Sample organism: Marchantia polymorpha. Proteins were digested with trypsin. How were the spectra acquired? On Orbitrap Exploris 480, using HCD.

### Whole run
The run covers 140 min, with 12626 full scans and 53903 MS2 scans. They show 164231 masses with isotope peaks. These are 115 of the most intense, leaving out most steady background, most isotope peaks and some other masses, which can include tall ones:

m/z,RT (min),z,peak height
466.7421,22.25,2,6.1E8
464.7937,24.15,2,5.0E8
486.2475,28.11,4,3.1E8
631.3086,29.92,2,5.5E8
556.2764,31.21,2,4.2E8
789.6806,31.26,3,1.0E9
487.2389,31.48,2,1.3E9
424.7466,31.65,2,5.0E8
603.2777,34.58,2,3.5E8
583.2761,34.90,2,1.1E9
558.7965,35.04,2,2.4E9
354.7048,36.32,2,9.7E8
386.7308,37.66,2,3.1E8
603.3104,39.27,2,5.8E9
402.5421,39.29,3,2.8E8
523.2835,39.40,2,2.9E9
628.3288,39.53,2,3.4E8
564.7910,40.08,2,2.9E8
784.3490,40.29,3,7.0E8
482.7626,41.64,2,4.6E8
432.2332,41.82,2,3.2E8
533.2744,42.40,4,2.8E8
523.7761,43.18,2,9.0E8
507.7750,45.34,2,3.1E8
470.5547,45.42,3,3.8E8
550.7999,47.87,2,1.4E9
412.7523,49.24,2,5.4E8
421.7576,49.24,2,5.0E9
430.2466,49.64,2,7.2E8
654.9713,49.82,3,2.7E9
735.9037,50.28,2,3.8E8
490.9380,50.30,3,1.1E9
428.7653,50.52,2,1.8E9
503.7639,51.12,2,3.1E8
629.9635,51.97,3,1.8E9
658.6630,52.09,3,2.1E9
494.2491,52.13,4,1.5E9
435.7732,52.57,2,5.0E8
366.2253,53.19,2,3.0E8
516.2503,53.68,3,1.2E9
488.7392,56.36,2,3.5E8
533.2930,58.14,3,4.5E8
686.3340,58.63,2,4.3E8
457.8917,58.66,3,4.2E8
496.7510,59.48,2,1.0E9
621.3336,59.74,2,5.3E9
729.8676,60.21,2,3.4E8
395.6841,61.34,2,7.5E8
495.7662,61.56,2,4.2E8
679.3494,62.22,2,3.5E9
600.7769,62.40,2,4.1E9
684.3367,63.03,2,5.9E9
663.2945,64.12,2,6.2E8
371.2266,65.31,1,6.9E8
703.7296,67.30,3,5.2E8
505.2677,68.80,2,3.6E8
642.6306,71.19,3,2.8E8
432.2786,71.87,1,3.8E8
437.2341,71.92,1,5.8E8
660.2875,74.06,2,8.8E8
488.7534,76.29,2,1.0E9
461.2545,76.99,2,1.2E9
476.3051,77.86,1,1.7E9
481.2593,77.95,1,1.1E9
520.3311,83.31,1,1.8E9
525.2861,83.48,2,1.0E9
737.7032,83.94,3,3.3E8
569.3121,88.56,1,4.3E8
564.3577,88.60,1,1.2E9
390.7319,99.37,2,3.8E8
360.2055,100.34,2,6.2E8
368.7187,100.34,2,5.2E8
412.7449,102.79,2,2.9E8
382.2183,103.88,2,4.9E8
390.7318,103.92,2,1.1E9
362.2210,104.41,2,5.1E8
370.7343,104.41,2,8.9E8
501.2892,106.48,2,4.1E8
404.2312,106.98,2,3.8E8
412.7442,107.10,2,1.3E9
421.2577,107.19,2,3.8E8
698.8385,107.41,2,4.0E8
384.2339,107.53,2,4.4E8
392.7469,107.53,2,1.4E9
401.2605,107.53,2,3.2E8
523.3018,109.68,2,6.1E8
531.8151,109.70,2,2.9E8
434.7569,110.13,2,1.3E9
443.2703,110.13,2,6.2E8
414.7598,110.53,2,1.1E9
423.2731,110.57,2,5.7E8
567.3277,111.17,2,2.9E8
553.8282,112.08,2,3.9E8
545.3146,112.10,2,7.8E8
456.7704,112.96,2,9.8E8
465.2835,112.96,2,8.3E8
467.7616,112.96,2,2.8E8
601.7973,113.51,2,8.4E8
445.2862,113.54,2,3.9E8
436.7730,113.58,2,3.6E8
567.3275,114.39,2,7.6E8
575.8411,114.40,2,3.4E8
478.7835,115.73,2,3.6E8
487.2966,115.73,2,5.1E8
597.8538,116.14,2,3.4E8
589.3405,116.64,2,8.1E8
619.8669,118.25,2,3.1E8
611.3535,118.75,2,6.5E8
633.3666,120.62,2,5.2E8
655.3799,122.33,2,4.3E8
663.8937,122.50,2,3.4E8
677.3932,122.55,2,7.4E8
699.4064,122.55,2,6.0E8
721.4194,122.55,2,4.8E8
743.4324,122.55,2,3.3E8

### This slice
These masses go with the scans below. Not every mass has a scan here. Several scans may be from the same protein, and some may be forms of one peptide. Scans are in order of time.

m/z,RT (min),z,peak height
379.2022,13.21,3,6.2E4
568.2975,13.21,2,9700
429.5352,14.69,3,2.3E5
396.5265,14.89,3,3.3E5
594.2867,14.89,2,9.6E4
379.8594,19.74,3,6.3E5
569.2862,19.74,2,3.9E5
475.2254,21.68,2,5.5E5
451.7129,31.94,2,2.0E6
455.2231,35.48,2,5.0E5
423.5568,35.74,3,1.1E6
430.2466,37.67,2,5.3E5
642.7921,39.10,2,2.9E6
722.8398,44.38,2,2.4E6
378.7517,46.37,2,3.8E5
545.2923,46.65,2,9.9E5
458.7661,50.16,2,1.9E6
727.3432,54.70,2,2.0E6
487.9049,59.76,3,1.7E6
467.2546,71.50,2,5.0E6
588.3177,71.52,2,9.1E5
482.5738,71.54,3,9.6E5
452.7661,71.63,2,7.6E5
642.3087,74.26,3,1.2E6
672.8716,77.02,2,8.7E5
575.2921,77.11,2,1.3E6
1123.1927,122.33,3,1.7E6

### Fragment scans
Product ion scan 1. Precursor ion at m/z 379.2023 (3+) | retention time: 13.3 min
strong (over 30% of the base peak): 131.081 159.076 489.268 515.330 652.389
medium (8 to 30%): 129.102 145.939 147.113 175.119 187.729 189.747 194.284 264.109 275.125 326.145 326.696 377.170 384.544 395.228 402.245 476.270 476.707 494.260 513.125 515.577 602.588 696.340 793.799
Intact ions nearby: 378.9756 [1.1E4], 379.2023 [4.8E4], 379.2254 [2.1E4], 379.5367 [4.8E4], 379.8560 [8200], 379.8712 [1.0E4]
Identified fragments:
a2 131.081
b2 159.076
y1 175.119
internal HH 275.125
internal STH 326.145
y5^2 326.696
y6^2 395.228
y3 402.245
y8^2 489.268
y4 515.330
y5 652.389
Interpretation: SASTHHIQVR (very high, 99%)

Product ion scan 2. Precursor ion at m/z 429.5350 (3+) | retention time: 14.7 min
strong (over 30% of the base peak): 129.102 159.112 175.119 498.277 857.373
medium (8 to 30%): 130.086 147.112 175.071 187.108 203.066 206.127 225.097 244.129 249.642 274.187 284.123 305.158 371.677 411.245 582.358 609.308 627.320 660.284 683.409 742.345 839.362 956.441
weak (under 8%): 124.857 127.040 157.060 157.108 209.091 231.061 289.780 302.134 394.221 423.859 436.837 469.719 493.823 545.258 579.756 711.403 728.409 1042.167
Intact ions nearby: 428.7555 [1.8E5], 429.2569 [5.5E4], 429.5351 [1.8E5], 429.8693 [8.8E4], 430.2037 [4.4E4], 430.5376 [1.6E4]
Identified fragments:
y1-H2O 157.108
internal SV-CO 159.112
internal DS-CO 175.071
y1 175.119
internal SV 187.108
internal DS 203.066
y3^2 206.127
internal SH 225.097
internal DD 231.061
b2 244.129
y4^2 249.642
y2 274.187
internal DSV-H2O 284.123
internal DSV 302.134
y5-H2O^2 305.158
y6^2 371.677
y3-NH3 394.221
y3 411.245
parent-NH3^3 423.859
y8-H2O^2 469.719
y4 498.277
b5 545.258
y10^2 579.756
y5-H2O 609.308
y5 627.320
b6 660.284
y6 742.345
y7-H2O 839.362
y7 857.373
y8 956.441
Interpretation: KDSVDDESHVR (very high, 99%)

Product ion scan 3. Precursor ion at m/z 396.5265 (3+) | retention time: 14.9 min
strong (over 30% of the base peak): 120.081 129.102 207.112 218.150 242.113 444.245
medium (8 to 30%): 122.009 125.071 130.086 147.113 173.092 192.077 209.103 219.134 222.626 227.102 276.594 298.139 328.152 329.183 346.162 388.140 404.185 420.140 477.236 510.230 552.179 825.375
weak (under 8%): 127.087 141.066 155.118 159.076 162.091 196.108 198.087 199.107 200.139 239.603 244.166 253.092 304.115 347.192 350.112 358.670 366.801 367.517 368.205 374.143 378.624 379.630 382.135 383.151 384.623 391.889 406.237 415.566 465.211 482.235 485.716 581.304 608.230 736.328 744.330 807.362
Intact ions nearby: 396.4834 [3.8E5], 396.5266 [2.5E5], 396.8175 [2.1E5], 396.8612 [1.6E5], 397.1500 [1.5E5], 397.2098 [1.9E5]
Identified fragments:
Imm-F 120.081
y1-H2O 129.102
y1-NH3 130.086
y1 147.113
y2-H2O 200.139
a2 207.112
y2 218.150
y4^2 222.626
internal PEA 298.139
y3-H2O 329.183
y3 347.192
y9^3 367.517
internal EDH 382.135
y7-H2O^2 404.185
y4 444.245
y8^2 477.236
b8^2 485.716
internal KEDH 510.230
y5 581.304
b6 744.330
y7-H2O 807.362
y7 825.375
Interpretation: SFKEDHPEAK (very high, 99%)

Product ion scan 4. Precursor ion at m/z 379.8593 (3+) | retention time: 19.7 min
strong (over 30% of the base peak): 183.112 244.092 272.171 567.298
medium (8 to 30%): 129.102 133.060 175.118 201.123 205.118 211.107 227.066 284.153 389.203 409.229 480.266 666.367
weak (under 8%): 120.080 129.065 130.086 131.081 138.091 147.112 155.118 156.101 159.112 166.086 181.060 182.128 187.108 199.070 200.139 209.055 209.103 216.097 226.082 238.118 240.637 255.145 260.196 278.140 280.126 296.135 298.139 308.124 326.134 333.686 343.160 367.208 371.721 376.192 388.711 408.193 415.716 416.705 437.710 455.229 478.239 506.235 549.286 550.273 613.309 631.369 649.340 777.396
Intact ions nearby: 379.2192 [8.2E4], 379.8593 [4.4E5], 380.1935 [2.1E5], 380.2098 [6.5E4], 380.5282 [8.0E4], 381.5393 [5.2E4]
Identified fragments:
internal VS-CO 159.112
y1 175.118
internal VS 187.108
a2 201.123
y3^2 205.118
internal AH 209.103
b2-H2O 211.107
internal DQ-CO 216.097
y4^2 240.637
internal DQ 244.092
y2-NH3 255.145
y2 272.171
y5^2 284.153
internal SAH 296.135
b3-H2O 326.134
y6^2 333.686
internal VDQ 343.160
y7-H2O^2 388.711
y7-NH3^2 389.203
y3 409.229
y8^2 455.229
y4 480.266
y5-H2O 549.286
y5-NH3 550.273
y5 567.298
y6-NH3 649.340
y6 666.367
y7-NH3 777.396
Interpretation: EVDQVSAHPR (very high, 99%)

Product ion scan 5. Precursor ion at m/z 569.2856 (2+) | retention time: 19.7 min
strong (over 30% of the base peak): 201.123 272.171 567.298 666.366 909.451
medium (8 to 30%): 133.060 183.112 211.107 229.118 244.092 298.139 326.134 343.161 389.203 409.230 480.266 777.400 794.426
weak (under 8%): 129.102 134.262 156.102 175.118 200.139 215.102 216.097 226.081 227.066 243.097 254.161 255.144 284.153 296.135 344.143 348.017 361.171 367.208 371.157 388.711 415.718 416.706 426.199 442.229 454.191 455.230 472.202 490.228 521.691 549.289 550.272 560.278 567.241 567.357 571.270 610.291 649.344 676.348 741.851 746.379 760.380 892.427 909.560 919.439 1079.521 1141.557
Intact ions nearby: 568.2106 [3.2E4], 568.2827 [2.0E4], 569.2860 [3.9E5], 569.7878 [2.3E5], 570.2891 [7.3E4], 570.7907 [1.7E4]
The same neutral mass as scan 4, at another charge and at about the same time. Recurring here: that scan's y1, y2, y3, y4, y5, y5^2, y6 and y8^2.
Identified fragments:
y1 175.118
a2 201.123
b2-H2O 211.107
internal VD 215.102
internal DQ-CO 216.097
b2 229.118
internal DQ 244.092
y2-H2O 254.161
y2-NH3 255.144
y2 272.171
y5^2 284.153
internal SAH 296.135
b3-H2O 326.134
internal VDQ 343.161
b3 344.143
y7-H2O^2 388.711
y7-NH3^2 389.203
y3 409.230
internal VDQV 442.229
b4-H2O 454.191
y8^2 455.230
b4 472.202
y4 480.266
y5-H2O 549.289
y5-NH3 550.272
parent-H2O^2 560.278
y5 567.298
b5 571.270
y6-NH3 649.344
y6 666.366
y7-NH3 777.400
y7 794.426
y8-NH3 892.427
y8 909.451
Interpretation: EVDQVSAHPR (very high, 99%)

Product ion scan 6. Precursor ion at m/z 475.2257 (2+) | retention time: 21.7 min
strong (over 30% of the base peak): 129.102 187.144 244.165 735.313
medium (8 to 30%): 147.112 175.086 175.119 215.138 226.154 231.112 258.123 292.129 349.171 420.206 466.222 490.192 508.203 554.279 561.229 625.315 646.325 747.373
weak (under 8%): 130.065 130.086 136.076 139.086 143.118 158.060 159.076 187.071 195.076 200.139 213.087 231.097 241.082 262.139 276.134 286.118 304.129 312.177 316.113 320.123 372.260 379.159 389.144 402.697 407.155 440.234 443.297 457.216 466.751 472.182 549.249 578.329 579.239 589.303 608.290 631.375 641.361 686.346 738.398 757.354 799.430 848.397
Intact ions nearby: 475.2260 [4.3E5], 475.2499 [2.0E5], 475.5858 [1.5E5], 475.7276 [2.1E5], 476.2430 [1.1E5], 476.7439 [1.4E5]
Identified fragments:
y1-H2O 129.102
y1-NH3 130.086
y1 147.112
internal AS 159.076
internal GE 187.071
a2 187.144
b2 215.138
a3 244.165
y2 262.139
internal GEE 316.113
y3 349.171
y4 420.206
parent-H2O^2 466.222
y5 549.249
y7 735.313
y8 848.397
Interpretation: TLGEEASDK (very high, 99%)

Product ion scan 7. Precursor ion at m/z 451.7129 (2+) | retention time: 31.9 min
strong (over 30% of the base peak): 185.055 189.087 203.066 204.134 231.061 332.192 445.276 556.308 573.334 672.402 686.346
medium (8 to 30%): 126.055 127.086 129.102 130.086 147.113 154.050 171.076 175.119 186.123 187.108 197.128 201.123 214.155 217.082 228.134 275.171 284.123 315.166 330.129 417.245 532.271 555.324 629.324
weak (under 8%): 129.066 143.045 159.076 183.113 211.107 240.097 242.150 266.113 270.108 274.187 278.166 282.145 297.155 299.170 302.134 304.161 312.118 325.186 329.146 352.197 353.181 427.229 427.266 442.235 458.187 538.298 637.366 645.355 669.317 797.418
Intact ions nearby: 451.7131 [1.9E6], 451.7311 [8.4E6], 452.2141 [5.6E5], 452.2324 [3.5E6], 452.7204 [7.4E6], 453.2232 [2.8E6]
Identified fragments:
y1 175.119
a2 189.087
b2 217.082
y2 304.161
y5^2 315.166
y3 417.245
y4 532.271
y5 629.324
y6-NH3 669.317
y6 686.346
Interpretation: SEGPDLER (very high, 99%)

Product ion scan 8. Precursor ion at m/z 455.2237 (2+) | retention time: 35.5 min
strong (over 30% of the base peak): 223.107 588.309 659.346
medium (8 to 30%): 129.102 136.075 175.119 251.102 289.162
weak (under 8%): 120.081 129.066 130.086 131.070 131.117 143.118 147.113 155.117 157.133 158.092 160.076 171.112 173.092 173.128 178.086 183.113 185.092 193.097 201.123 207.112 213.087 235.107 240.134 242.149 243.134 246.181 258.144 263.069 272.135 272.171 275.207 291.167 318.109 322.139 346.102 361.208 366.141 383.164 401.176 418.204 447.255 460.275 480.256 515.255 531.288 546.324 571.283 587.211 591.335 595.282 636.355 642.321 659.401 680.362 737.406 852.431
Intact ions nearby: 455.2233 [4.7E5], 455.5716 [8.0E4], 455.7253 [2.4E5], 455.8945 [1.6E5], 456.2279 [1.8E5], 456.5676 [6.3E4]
Identified fragments:
internal AG 129.066
Imm-Y 136.075
internal GL-CO 143.118
y1-NH3 158.092
internal GL 171.112
y1 175.119
internal YA-CO 207.112
a2 223.107
internal YA 235.107
internal AGL 242.149
internal LE 243.134
b2 251.102
y2-NH3 272.135
y2 289.162
b3 322.139
y3-NH3 401.176
y3 418.204
y4 531.288
y5-NH3 571.283
y5 588.309
y6-NH3 642.321
y6 659.346
Interpretation: SYAGLENR (very high, 99%)

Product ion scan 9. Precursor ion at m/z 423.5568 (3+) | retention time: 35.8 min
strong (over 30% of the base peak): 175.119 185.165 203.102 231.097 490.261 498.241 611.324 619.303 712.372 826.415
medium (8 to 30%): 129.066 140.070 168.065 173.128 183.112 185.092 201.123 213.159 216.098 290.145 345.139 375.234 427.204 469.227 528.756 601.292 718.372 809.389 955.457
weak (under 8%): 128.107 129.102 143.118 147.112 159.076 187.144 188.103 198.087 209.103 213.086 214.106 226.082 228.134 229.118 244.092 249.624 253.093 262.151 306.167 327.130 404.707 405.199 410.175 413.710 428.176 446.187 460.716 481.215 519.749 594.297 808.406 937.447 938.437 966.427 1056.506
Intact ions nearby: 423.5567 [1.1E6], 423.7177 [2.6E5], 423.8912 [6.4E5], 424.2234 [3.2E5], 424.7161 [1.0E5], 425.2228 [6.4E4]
Identified fragments:
internal VT-CO 173.128
y1 175.119
internal VT-H2O 183.112
a2 185.165
internal NT-CO 188.103
internal NT-H2O 198.087
internal VT 201.123
internal TE-CO 203.102
internal AH 209.103
internal TE-H2O 213.086
b2 213.159
y3^2 214.106
internal NT 216.098
internal EN-H2O 226.082
internal TE 231.097
internal EN 244.092
y4^2 249.624
internal HD 253.093
y2 290.145
y5^2 306.167
internal TEN-H2O 327.130
internal TEN 345.139
y7-H2O^2 404.707
y7-NH3^2 405.199
y3-NH3 410.175
y7^2 413.710
y3 427.204
internal TENT 446.187
y8-H2O^2 469.227
y4-NH3 481.215
b9^2 490.261
y4 498.241
y9-H2O^2 519.749
y9^2 528.756
y5-NH3 594.297
y5 611.324
y6 712.372
y7-H2O 808.406
y7-NH3 809.389
y7 826.415
y8-H2O 937.447
y8-NH3 938.437
y8 955.457
y9 1056.506
Interpretation: LVTENTLAHDR (very high, 99%)

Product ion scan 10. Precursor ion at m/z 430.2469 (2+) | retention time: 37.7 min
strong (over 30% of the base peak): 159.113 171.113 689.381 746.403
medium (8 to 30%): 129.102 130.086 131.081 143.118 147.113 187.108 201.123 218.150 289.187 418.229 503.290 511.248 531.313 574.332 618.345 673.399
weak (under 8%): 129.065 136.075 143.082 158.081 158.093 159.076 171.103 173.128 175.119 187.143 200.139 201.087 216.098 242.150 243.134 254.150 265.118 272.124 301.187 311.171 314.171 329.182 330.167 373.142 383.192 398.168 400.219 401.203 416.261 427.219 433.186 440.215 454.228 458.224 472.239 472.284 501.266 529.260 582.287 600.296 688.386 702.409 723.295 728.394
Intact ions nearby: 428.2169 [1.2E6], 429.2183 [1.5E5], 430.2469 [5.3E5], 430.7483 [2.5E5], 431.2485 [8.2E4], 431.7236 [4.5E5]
Identified fragments:
internal GA 129.065
y1-H2O 129.102
y1-NH3 130.086
internal AS-CO 131.081
internal AA 143.082
a2 143.118
y1 147.113
internal AS 159.076
b2 171.113
y2-H2O 200.139
internal EA 201.087
y2-NH3 201.123
internal GAS 216.098
y2 218.150
b3 242.150
internal LE 243.134
internal EAA 272.124
y3 289.187
a4 301.187
b4-H2O 311.171
internal LEA 314.171
b4 329.182
internal SLE 330.167
y4-H2O 400.219
y4-NH3 401.203
y4 418.229
y5 531.313
y6 618.345
y7 689.381
y8-H2O 728.394
y8 746.403
Interpretation: LGASLEAAK (very high, 99%)

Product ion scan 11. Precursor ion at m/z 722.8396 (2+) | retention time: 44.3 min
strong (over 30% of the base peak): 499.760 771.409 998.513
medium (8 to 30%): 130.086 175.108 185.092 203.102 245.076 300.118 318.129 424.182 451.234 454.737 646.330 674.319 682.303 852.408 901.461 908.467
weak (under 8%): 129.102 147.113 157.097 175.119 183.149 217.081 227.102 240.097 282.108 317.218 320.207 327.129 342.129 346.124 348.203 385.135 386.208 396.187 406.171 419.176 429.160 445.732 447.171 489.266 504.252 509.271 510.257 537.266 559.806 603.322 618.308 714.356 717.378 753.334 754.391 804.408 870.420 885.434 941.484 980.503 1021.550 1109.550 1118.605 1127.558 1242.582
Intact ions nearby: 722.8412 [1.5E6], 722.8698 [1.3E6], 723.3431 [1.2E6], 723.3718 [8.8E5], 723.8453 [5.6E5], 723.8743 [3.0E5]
Identified fragments:
y1-H2O 129.102
y1-NH3 130.086
y1 147.113
a2 175.108
b2-H2O 185.092
b2 203.102
internal TD 217.081
internal EP 227.102
internal DE 245.076
b3-H2O 300.118
y3 317.218
b3 318.129
internal DEP 342.129
internal TDE 346.124
a4 419.176
b4-H2O 429.160
b4 447.171
y9^2 451.234
y5 489.266
y10^2 499.760
internal PPSVE 510.257
y6 618.308
y7 717.378
y8 804.408
y9 901.461
y10-H2O 980.503
y10 998.513
y11-H2O 1109.550
y11 1127.558
y12 1242.582
Interpretation: TTDEPPSVEGDAVK (very high, 99%)

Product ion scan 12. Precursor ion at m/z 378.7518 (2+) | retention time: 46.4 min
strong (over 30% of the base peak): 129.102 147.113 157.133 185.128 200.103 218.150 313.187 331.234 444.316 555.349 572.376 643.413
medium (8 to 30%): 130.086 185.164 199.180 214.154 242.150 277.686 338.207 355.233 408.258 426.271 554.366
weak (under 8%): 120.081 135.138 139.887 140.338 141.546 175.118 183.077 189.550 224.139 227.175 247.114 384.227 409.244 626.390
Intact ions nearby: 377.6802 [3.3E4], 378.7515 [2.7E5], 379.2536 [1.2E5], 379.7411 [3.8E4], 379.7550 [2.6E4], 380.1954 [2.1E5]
Identified fragments:
y1-H2O 129.102
y1-NH3 130.086
y1 147.113
a2 157.133
b2 185.128
internal LL-CO 199.180
internal AQ 200.103
internal QL-CO 214.154
y2 218.150
internal LL 227.175
internal QL 242.150
b3 313.187
y3 331.234
internal QLL 355.233
b4-H2O 408.258
b4-NH3 409.244
b4 426.271
y4 444.316
y5-NH3 555.349
y5 572.376
y6-NH3 626.390
y6 643.413
Interpretation: LAQLLAK (very high, 99%)

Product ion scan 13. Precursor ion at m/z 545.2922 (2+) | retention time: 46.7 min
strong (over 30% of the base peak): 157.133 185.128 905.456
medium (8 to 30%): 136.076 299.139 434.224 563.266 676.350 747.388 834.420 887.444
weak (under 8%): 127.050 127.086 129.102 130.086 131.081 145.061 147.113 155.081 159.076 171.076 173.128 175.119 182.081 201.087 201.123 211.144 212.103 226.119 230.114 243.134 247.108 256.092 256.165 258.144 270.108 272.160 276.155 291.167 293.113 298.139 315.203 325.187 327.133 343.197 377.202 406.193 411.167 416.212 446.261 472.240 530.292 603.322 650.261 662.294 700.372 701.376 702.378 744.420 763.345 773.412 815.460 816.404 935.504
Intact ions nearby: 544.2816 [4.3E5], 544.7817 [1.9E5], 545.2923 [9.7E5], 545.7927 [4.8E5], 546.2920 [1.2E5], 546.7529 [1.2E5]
Identified fragments:
y1-H2O 129.102
y1-NH3 130.086
internal AS-CO 131.081
y1 147.113
a2 157.133
internal AS 159.076
b2 185.128
internal ASA-H2O 212.103
internal ASA 230.114
internal LE 243.134
b3 256.165
y2-H2O 258.144
internal IAS 272.160
y2 276.155
a4 315.203
b4-H2O 325.187
b4 343.197
y3 377.202
y4-H2O 416.212
y4 434.224
y5 563.266
y6 676.350
y7 747.388
y8-H2O 816.404
y8 834.420
y9-H2O 887.444
y9 905.456
Interpretation: AIASALEGTEK (very high, 99%)

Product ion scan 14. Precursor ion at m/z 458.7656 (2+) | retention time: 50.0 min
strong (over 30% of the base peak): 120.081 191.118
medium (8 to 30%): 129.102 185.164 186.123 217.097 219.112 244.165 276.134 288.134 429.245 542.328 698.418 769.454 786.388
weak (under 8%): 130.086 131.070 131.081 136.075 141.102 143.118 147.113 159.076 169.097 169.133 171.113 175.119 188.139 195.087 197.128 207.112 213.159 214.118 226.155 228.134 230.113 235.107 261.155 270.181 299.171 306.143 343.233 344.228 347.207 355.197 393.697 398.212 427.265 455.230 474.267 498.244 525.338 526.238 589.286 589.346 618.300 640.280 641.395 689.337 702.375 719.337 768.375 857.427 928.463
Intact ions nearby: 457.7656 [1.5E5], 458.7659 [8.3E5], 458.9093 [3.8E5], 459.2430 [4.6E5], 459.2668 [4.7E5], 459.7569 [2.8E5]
Identified fragments:
Imm-F 120.081
y1-H2O 129.102
y1-NH3 130.086
internal IG-CO 143.118
y1 147.113
internal IG 171.113
a2 191.118
b2 219.112
y2-H2O 226.155
internal AGV 228.134
y2 244.165
internal GVI 270.181
b3 276.134
internal IGQ 299.171
y3-NH3 355.197
y4 429.245
y5 542.328
y6 641.395
y7 698.418
y8 769.454
Interpretation: FAGVIGQPK (very high, 99%)
Probably mixed in: VIFSAAPAYGHNK/3 at m/z 458.91, with b2 213.159, y2 261.155, y3 398.212, y5 618.300, y6 689.337, y7 786.388, y8 857.427, y9 928.463

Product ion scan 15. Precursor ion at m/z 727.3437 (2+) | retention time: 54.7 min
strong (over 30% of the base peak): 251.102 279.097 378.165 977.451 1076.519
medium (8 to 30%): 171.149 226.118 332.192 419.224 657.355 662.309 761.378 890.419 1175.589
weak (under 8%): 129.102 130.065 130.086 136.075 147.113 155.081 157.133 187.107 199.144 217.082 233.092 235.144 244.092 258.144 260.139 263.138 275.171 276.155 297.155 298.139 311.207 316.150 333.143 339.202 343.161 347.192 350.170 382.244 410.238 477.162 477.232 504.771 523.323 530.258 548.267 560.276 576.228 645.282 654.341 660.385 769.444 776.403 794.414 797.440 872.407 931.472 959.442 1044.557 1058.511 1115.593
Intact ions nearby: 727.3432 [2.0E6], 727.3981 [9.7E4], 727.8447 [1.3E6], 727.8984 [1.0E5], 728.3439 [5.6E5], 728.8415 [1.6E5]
Identified fragments:
y1-H2O 129.102
y1-NH3 130.086
Imm-Y 136.075
y1 147.113
internal VV-CO 171.149
internal VS 187.107
internal VV 199.144
internal SE 217.082
internal YV-CO 235.144
internal NE 244.092
a2 251.102
y3-NH3 258.144
internal YV 263.138
y3 275.171
b2 279.097
internal VSE-H2O 298.139
internal VSE 316.150
y4 332.192
internal EVN 343.161
a3 350.170
b3 378.165
y5 419.224
b4 477.232
y6-H2O 530.258
y6 548.267
y7-NH3 645.282
y7 662.309
y8 761.378
y9-H2O 872.407
y9 890.419
y10-H2O 959.442
y10 977.451
y11-H2O 1058.511
y11 1076.519
y12 1175.589
Interpretation: DYVVSEVNESGGAK (very high, 99%)

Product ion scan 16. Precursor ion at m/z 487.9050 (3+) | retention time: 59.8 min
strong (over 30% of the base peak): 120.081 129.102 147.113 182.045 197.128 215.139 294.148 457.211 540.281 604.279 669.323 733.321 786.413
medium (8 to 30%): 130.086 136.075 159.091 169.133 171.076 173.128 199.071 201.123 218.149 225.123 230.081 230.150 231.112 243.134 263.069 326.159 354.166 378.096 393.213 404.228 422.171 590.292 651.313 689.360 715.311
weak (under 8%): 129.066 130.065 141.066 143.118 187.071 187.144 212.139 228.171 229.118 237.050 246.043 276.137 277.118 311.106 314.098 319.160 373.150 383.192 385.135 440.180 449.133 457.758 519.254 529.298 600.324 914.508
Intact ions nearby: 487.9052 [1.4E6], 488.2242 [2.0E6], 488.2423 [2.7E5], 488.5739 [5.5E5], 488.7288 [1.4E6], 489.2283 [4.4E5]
Identified fragments:
y1-H2O 129.102
y1-NH3 130.086
y1 147.113
Imm-W 159.091
b2-CH4SO 199.071
y2-NH3 201.123
y2 218.149
b2 263.069
b3-CH4SO 314.098
internal ADW 373.150
b3 378.096
internal PVAD 383.192
b4-CH4SO 385.135
y3 404.228
b4 449.133
y8^2 457.758
y4 519.254
y5 590.292
y11^2 600.324
y6 689.360
y7 786.413
y8 914.508
Interpretation: DM[Oxidation]DAVKPVADWAK (very high, 99%)

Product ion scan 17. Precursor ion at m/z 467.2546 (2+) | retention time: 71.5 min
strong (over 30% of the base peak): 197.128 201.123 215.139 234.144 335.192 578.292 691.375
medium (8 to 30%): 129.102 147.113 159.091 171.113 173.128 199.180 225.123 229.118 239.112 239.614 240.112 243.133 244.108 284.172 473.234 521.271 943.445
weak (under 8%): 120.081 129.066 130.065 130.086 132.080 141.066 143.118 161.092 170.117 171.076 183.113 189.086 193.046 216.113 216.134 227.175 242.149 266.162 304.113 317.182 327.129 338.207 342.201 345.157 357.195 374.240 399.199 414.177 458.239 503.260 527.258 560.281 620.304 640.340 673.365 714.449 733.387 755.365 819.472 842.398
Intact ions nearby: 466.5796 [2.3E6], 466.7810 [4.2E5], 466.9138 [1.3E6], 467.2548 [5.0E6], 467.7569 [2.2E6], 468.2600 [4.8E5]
Identified fragments:
y1-H2O 129.102
y1-NH3 130.086
internal LG-CO 143.118
y1 147.113
Imm-W 159.091
internal TS-CO 161.092
internal TS-H2O 171.076
internal LG 171.113
internal TS 189.086
a2 215.139
internal GW-CO 216.113
y2-H2O 216.134
b2-H2O 225.123
y2 234.144
b2 243.133
internal GW 244.108
y3-H2O 317.182
y3 335.192
b3-H2O 338.207
internal GWT 345.157
internal LGWT 458.239
y4-H2O 503.260
y4 521.271
y5-H2O 560.281
y5 578.292
y6-H2O 673.365
y6 691.375
Interpretation: ELLGWTSK (very high, 98%)
Probably mixed in: LLDLTSDLQDHK/3 at m/z 466.58, with b2 227.175, y2 284.172, b3 342.201, y3 399.199, y4 527.258, y5 640.340, y6 755.365, y7 842.398, y8 943.445

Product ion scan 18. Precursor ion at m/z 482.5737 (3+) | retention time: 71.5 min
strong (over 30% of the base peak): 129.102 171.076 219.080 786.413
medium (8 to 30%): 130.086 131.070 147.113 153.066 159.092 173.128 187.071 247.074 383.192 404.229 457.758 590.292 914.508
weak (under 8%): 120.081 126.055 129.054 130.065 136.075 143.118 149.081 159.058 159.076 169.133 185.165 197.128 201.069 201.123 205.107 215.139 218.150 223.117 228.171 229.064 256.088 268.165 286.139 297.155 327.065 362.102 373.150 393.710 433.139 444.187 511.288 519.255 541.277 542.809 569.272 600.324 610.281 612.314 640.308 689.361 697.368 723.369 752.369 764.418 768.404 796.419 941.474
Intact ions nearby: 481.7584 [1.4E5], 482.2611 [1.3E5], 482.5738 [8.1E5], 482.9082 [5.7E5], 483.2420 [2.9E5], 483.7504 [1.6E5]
Against scan 16, this peptide measures about 15.99 Da lighter. Recurring here: scan 16's y3, y4, y5, y6, y7, y8, y8^2 and y11^2. Moved by the same mass: scan 16's b2 to 247.074, b3 to 362.102, b4 to 433.139.
Identified fragments:
y1-H2O 129.102
y1-NH3 130.086
y1 147.113
internal DA-CO 159.076
Imm-W 159.092
internal PV-CO 169.133
internal DA 187.071
internal PV 197.128
y2-NH3 201.123
y2 218.150
a2 219.080
internal VK 228.171
b2-H2O 229.064
b2 247.074
internal PVA 268.165
internal DAV 286.139
b3 362.102
internal ADW 373.150
internal PVAD 383.192
y7^2 393.710
y3 404.229
b4 433.139
internal ADWA 444.187
y8^2 457.758
y4 519.255
y10^2 542.809
internal PVADW 569.272
y5 590.292
y11^2 600.324
internal PVADWA 640.308
y6 689.361
y7-H2O 768.404
y7 786.413
y8 914.508
Interpretation: DMDAVKPVADWAK (very high, 99%)

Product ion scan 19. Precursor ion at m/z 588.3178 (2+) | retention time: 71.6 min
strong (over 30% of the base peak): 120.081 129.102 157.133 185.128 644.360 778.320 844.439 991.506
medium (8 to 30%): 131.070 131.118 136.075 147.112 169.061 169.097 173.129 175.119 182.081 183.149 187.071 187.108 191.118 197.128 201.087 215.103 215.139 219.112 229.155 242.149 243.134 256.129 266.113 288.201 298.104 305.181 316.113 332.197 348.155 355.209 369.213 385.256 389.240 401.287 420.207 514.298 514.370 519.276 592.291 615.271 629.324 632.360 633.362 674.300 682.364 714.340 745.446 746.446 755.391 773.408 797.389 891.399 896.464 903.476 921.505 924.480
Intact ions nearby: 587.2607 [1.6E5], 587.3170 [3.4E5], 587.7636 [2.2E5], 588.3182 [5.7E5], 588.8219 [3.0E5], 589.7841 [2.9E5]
Identified fragments:
Imm-F 120.081
y1-H2O 129.102
y1 147.112
a2 157.133
b2 185.128
internal PSA 256.129
b3 332.197
internal FAE 348.155
internal PSAL 369.213
y3 389.240
b6 629.324
y6 644.360
y7-H2O 755.391
y7 773.408
y8 844.439
y9 991.506
Interpretation: AIFAEPSALEK (very high, 99%)

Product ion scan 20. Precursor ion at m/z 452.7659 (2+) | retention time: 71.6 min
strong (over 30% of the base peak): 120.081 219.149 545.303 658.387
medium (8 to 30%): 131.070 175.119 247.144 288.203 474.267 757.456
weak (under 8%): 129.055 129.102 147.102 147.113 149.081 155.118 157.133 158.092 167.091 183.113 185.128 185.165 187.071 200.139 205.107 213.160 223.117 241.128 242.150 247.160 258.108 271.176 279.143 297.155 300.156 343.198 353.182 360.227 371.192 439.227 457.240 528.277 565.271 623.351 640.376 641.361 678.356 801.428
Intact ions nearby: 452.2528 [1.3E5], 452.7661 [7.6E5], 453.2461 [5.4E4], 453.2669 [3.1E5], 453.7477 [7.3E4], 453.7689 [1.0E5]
Identified fragments:
Imm-F 120.081
internal LA-CO 157.133
y1-NH3 158.092
y1 175.119
internal LA 185.128
internal VL-CO 185.165
internal GE 187.071
internal VL 213.160
a2 219.149
internal LAG 242.150
b2 247.144
internal AGE 258.108
y2-NH3 271.176
y2 288.203
internal GEL 300.156
b3 360.227
internal LAGE 371.192
y4-NH3 457.240
y4 474.267
y5-NH3 528.277
y5 545.303
y6-H2O 640.376
y6-NH3 641.361
y6 658.387
y7 757.456
Interpretation: FVLAGELR (very high, 99%)

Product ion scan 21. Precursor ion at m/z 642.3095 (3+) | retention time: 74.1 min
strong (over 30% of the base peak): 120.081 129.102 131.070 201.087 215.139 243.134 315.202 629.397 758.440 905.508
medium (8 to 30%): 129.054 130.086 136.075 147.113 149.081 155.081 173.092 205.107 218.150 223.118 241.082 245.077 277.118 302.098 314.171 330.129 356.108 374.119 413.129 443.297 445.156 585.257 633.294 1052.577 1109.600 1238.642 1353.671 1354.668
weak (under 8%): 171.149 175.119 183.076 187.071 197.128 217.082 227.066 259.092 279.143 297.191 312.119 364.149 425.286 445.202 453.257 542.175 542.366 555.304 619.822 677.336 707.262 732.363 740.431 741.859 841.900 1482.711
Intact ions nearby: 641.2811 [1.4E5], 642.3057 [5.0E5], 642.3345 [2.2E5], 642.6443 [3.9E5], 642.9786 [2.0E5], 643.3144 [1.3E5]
Identified fragments:
Imm-F 120.081
y1-H2O 129.102
y1-NH3 130.086
y1 147.113
internal EA-CO 173.092
internal EA-H2O 183.076
internal EG 187.071
internal EA 201.087
a2 215.139
internal ES 217.082
y2 218.150
internal ED-H2O 227.066
internal EE-H2O 241.082
b2 243.134
internal ED 245.077
internal EE 259.092
internal FE 277.118
y3-H2O 297.191
internal DEG 302.098
internal EAE-H2O 312.119
b3 314.171
y3 315.202
internal EAE 330.129
internal EED-H2O 356.108
internal FES 364.149
internal EED 374.119
y4-H2O 425.286
y4 443.297
internal AEED 445.156
y8^2 453.257
y5 542.366
y10^2 555.304
y11^2 619.822
y6 629.397
y12^2 677.336
y7-H2O 740.431
y13^2 741.859
y7 758.440
y15^2 841.900
y8 905.508
y9 1052.577
y10 1109.600
y11 1238.642
y12 1353.671
y12 iso1 1354.668
y13 1482.711
Interpretation: LEAEEDEGFFESVKPAK (very high, 99%)

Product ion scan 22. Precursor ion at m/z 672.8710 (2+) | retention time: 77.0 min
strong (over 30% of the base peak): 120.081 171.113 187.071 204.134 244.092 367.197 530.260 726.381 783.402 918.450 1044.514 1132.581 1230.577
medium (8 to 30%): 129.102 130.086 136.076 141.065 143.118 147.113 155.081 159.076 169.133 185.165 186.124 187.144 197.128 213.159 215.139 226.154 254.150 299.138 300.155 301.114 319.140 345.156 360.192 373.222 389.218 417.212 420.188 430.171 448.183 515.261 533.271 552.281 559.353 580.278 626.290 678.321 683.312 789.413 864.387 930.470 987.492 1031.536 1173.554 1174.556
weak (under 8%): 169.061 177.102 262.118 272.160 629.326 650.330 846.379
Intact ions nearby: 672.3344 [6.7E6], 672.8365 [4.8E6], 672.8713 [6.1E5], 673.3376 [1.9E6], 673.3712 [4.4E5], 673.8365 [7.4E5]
Identified fragments:
a2 185.165
b2 213.159
y5 559.353
y7 789.413
y8 918.450
y9 1031.536
y10 1132.581
Interpretation: LVTLEDDVVVSR (high, 85%)
Probably mixed in: IGEGGFGPVYYGK/2 at m/z 672.33, with y1 147.113, b2 171.113, y2 204.134, b3 300.155, y3 367.197, y4 530.260, y5 629.326, y6 726.381, y7 783.402, y8 930.470, y9 987.492, y10 1044.514, y11 1173.554, y12 1230.577

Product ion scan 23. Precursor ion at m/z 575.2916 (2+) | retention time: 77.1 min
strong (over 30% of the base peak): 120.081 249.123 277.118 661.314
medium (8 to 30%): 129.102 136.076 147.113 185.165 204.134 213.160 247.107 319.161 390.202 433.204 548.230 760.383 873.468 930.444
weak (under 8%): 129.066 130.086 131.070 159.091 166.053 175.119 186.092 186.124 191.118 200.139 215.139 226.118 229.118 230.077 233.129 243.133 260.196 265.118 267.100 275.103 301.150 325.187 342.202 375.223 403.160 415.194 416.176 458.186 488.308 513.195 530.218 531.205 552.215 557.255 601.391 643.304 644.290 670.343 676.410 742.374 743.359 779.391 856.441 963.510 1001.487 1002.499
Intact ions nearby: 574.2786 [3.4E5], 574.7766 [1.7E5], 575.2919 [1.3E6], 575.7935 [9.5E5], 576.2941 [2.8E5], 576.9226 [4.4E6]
Identified fragments:
Imm-F 120.081
y1-H2O 129.102
y1-NH3 130.086
y1 147.113
internal IV-CO 185.165
y2-H2O 186.124
y2 204.134
internal IV 213.160
internal EI-CO 215.139
internal LD 229.118
internal DN 230.077
internal EI 243.133
a2 249.123
b2 277.118
y3-H2O 301.150
y3 319.161
internal EIV 342.202
b3 390.202
y4-H2O 415.194
y4-NH3 416.176
y4 433.204
internal LDNN[Deamidated] 458.186
y5-H2O 530.218
y5-NH3 531.205
y5 548.230
y6-H2O 643.304
y6-NH3 644.290
y6 661.314
y7-H2O 742.374
y7-NH3 743.359
y7 760.383
y8-NH3 856.441
y8 873.468
Interpretation: FEIVLDNN[Deamidated]GK (very high, 99%)

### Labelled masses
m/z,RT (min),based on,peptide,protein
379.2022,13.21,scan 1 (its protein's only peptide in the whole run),SASTHHIQVR,Pyruvate kinase (A0AAF6BUR1) (rests on one peptide)
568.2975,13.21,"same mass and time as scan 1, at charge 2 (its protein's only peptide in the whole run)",SASTHHIQVR,Pyruvate kinase (A0AAF6BUR1) (rests on one peptide)
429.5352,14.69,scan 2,KDSVDDESHVR,Serine/threonine-protein kinase PRP4 homolog (A0A176WNW4)
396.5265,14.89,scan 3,SFKEDHPEAK,HMG box domain-containing protein (A0A176VRX4)
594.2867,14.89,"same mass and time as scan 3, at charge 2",SFKEDHPEAK,HMG box domain-containing protein (A0A176VRX4)
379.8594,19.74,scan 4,EVDQVSAHPR,Uncharacterized protein (A0AAF6ASM7)
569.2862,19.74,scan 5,EVDQVSAHPR,Uncharacterized protein (A0AAF6ASM7)
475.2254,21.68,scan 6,TLGEEASDK,NAD-dependent epimerase/dehydratase domain-containing protein (A0A176VVE5)
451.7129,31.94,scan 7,SEGPDLER,Serine/threonine-protein kinase PRP4 homolog (A0A176WNW4)
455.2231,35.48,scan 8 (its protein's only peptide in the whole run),SYAGLENR,Sugar phosphate transporter domain-containing protein (A0A176VER3) (rests on one peptide)
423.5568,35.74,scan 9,LVTENTLAHDR,Uncharacterized protein (A0AAF6ASM7)
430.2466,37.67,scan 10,LGASLEAAK,GRIP domain-containing protein (A0A176VTI5)
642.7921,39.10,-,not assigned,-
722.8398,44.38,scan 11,TTDEPPSVEGDAVK,NAD-dependent epimerase/dehydratase domain-containing protein (A0A176VVE5)
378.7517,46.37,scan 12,LAQLLAK,Vacuolar protein 8 (A0A176VVL9)
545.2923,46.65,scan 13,AIASALEGTEK,DNA/RNA-binding domain-containing protein (A0A176W884)
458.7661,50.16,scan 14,FAGVIGQPK,DNA/RNA-binding domain-containing protein (A0A176W884)
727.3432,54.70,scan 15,DYVVSEVNESGGAK,Uncharacterized protein (A0AAF6ASM7)
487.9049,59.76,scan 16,DM[Oxidation]DAVKPVADWAK,NAD-dependent epimerase/dehydratase domain-containing protein (A0A176VVE5)
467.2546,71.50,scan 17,ELLGWTSK,NAD-dependent epimerase/dehydratase domain-containing protein (A0A176VVE5)
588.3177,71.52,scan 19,AIFAEPSALEK,Vacuolar protein 8 (A0A176VVL9)
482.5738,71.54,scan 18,DMDAVKPVADWAK,NAD-dependent epimerase/dehydratase domain-containing protein (A0A176VVE5)
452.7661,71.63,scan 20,FVLAGELR,DNA/RNA-binding domain-containing protein (A0A176W884)
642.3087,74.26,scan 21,LEAEEDEGFFESVKPAK,Uncharacterized protein (A0AAF6ASM7)
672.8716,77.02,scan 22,LVTLEDDVVVSR,Uncharacterized protein (A0AAF6ASM7)
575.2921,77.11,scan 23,FEIVLDNN[Deamidated]GK,NAD-dependent epimerase/dehydratase domain-containing protein (A0A176VVE5)
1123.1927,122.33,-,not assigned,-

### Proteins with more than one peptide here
- Scans 2 and 7: 2 peptides of Serine/threonine-protein kinase PRP4 homolog (AXG93_2528s1730, A0A176WNW4). These scans cover residues 170-180 and 352-359 of its 1372 residues.
- Scans 4, 5, 9, 15, 21 and 22: 5 peptides of Uncharacterized protein (Mp_1g21380, A0AAF6ASM7). These scans cover residues 504-514, 579-592, 627-643, 653-662 and 682-693 of its 830 residues.
- Scans 6, 11, 16, 17, 18 and 23: 5 peptides of NAD-dependent epimerase/dehydratase domain-containing protein (AXG93_369s1400, A0A176VVE5). These scans cover residues 123-131, 220-242, 260-273 and 419-426 of its 468 residues.
- Scans 12 and 19: 2 peptides of Vacuolar protein 8 (AXG93_4242s1210, A0A176VVL9). These scans cover residues 735-752 of its 1081 residues.
- Scans 13, 14 and 20: 3 peptides of DNA/RNA-binding domain-containing protein (AXG93_1335s1060, A0A176W884). These scans cover residues 595-605, 616-623 and 887-895 of its 1259 residues.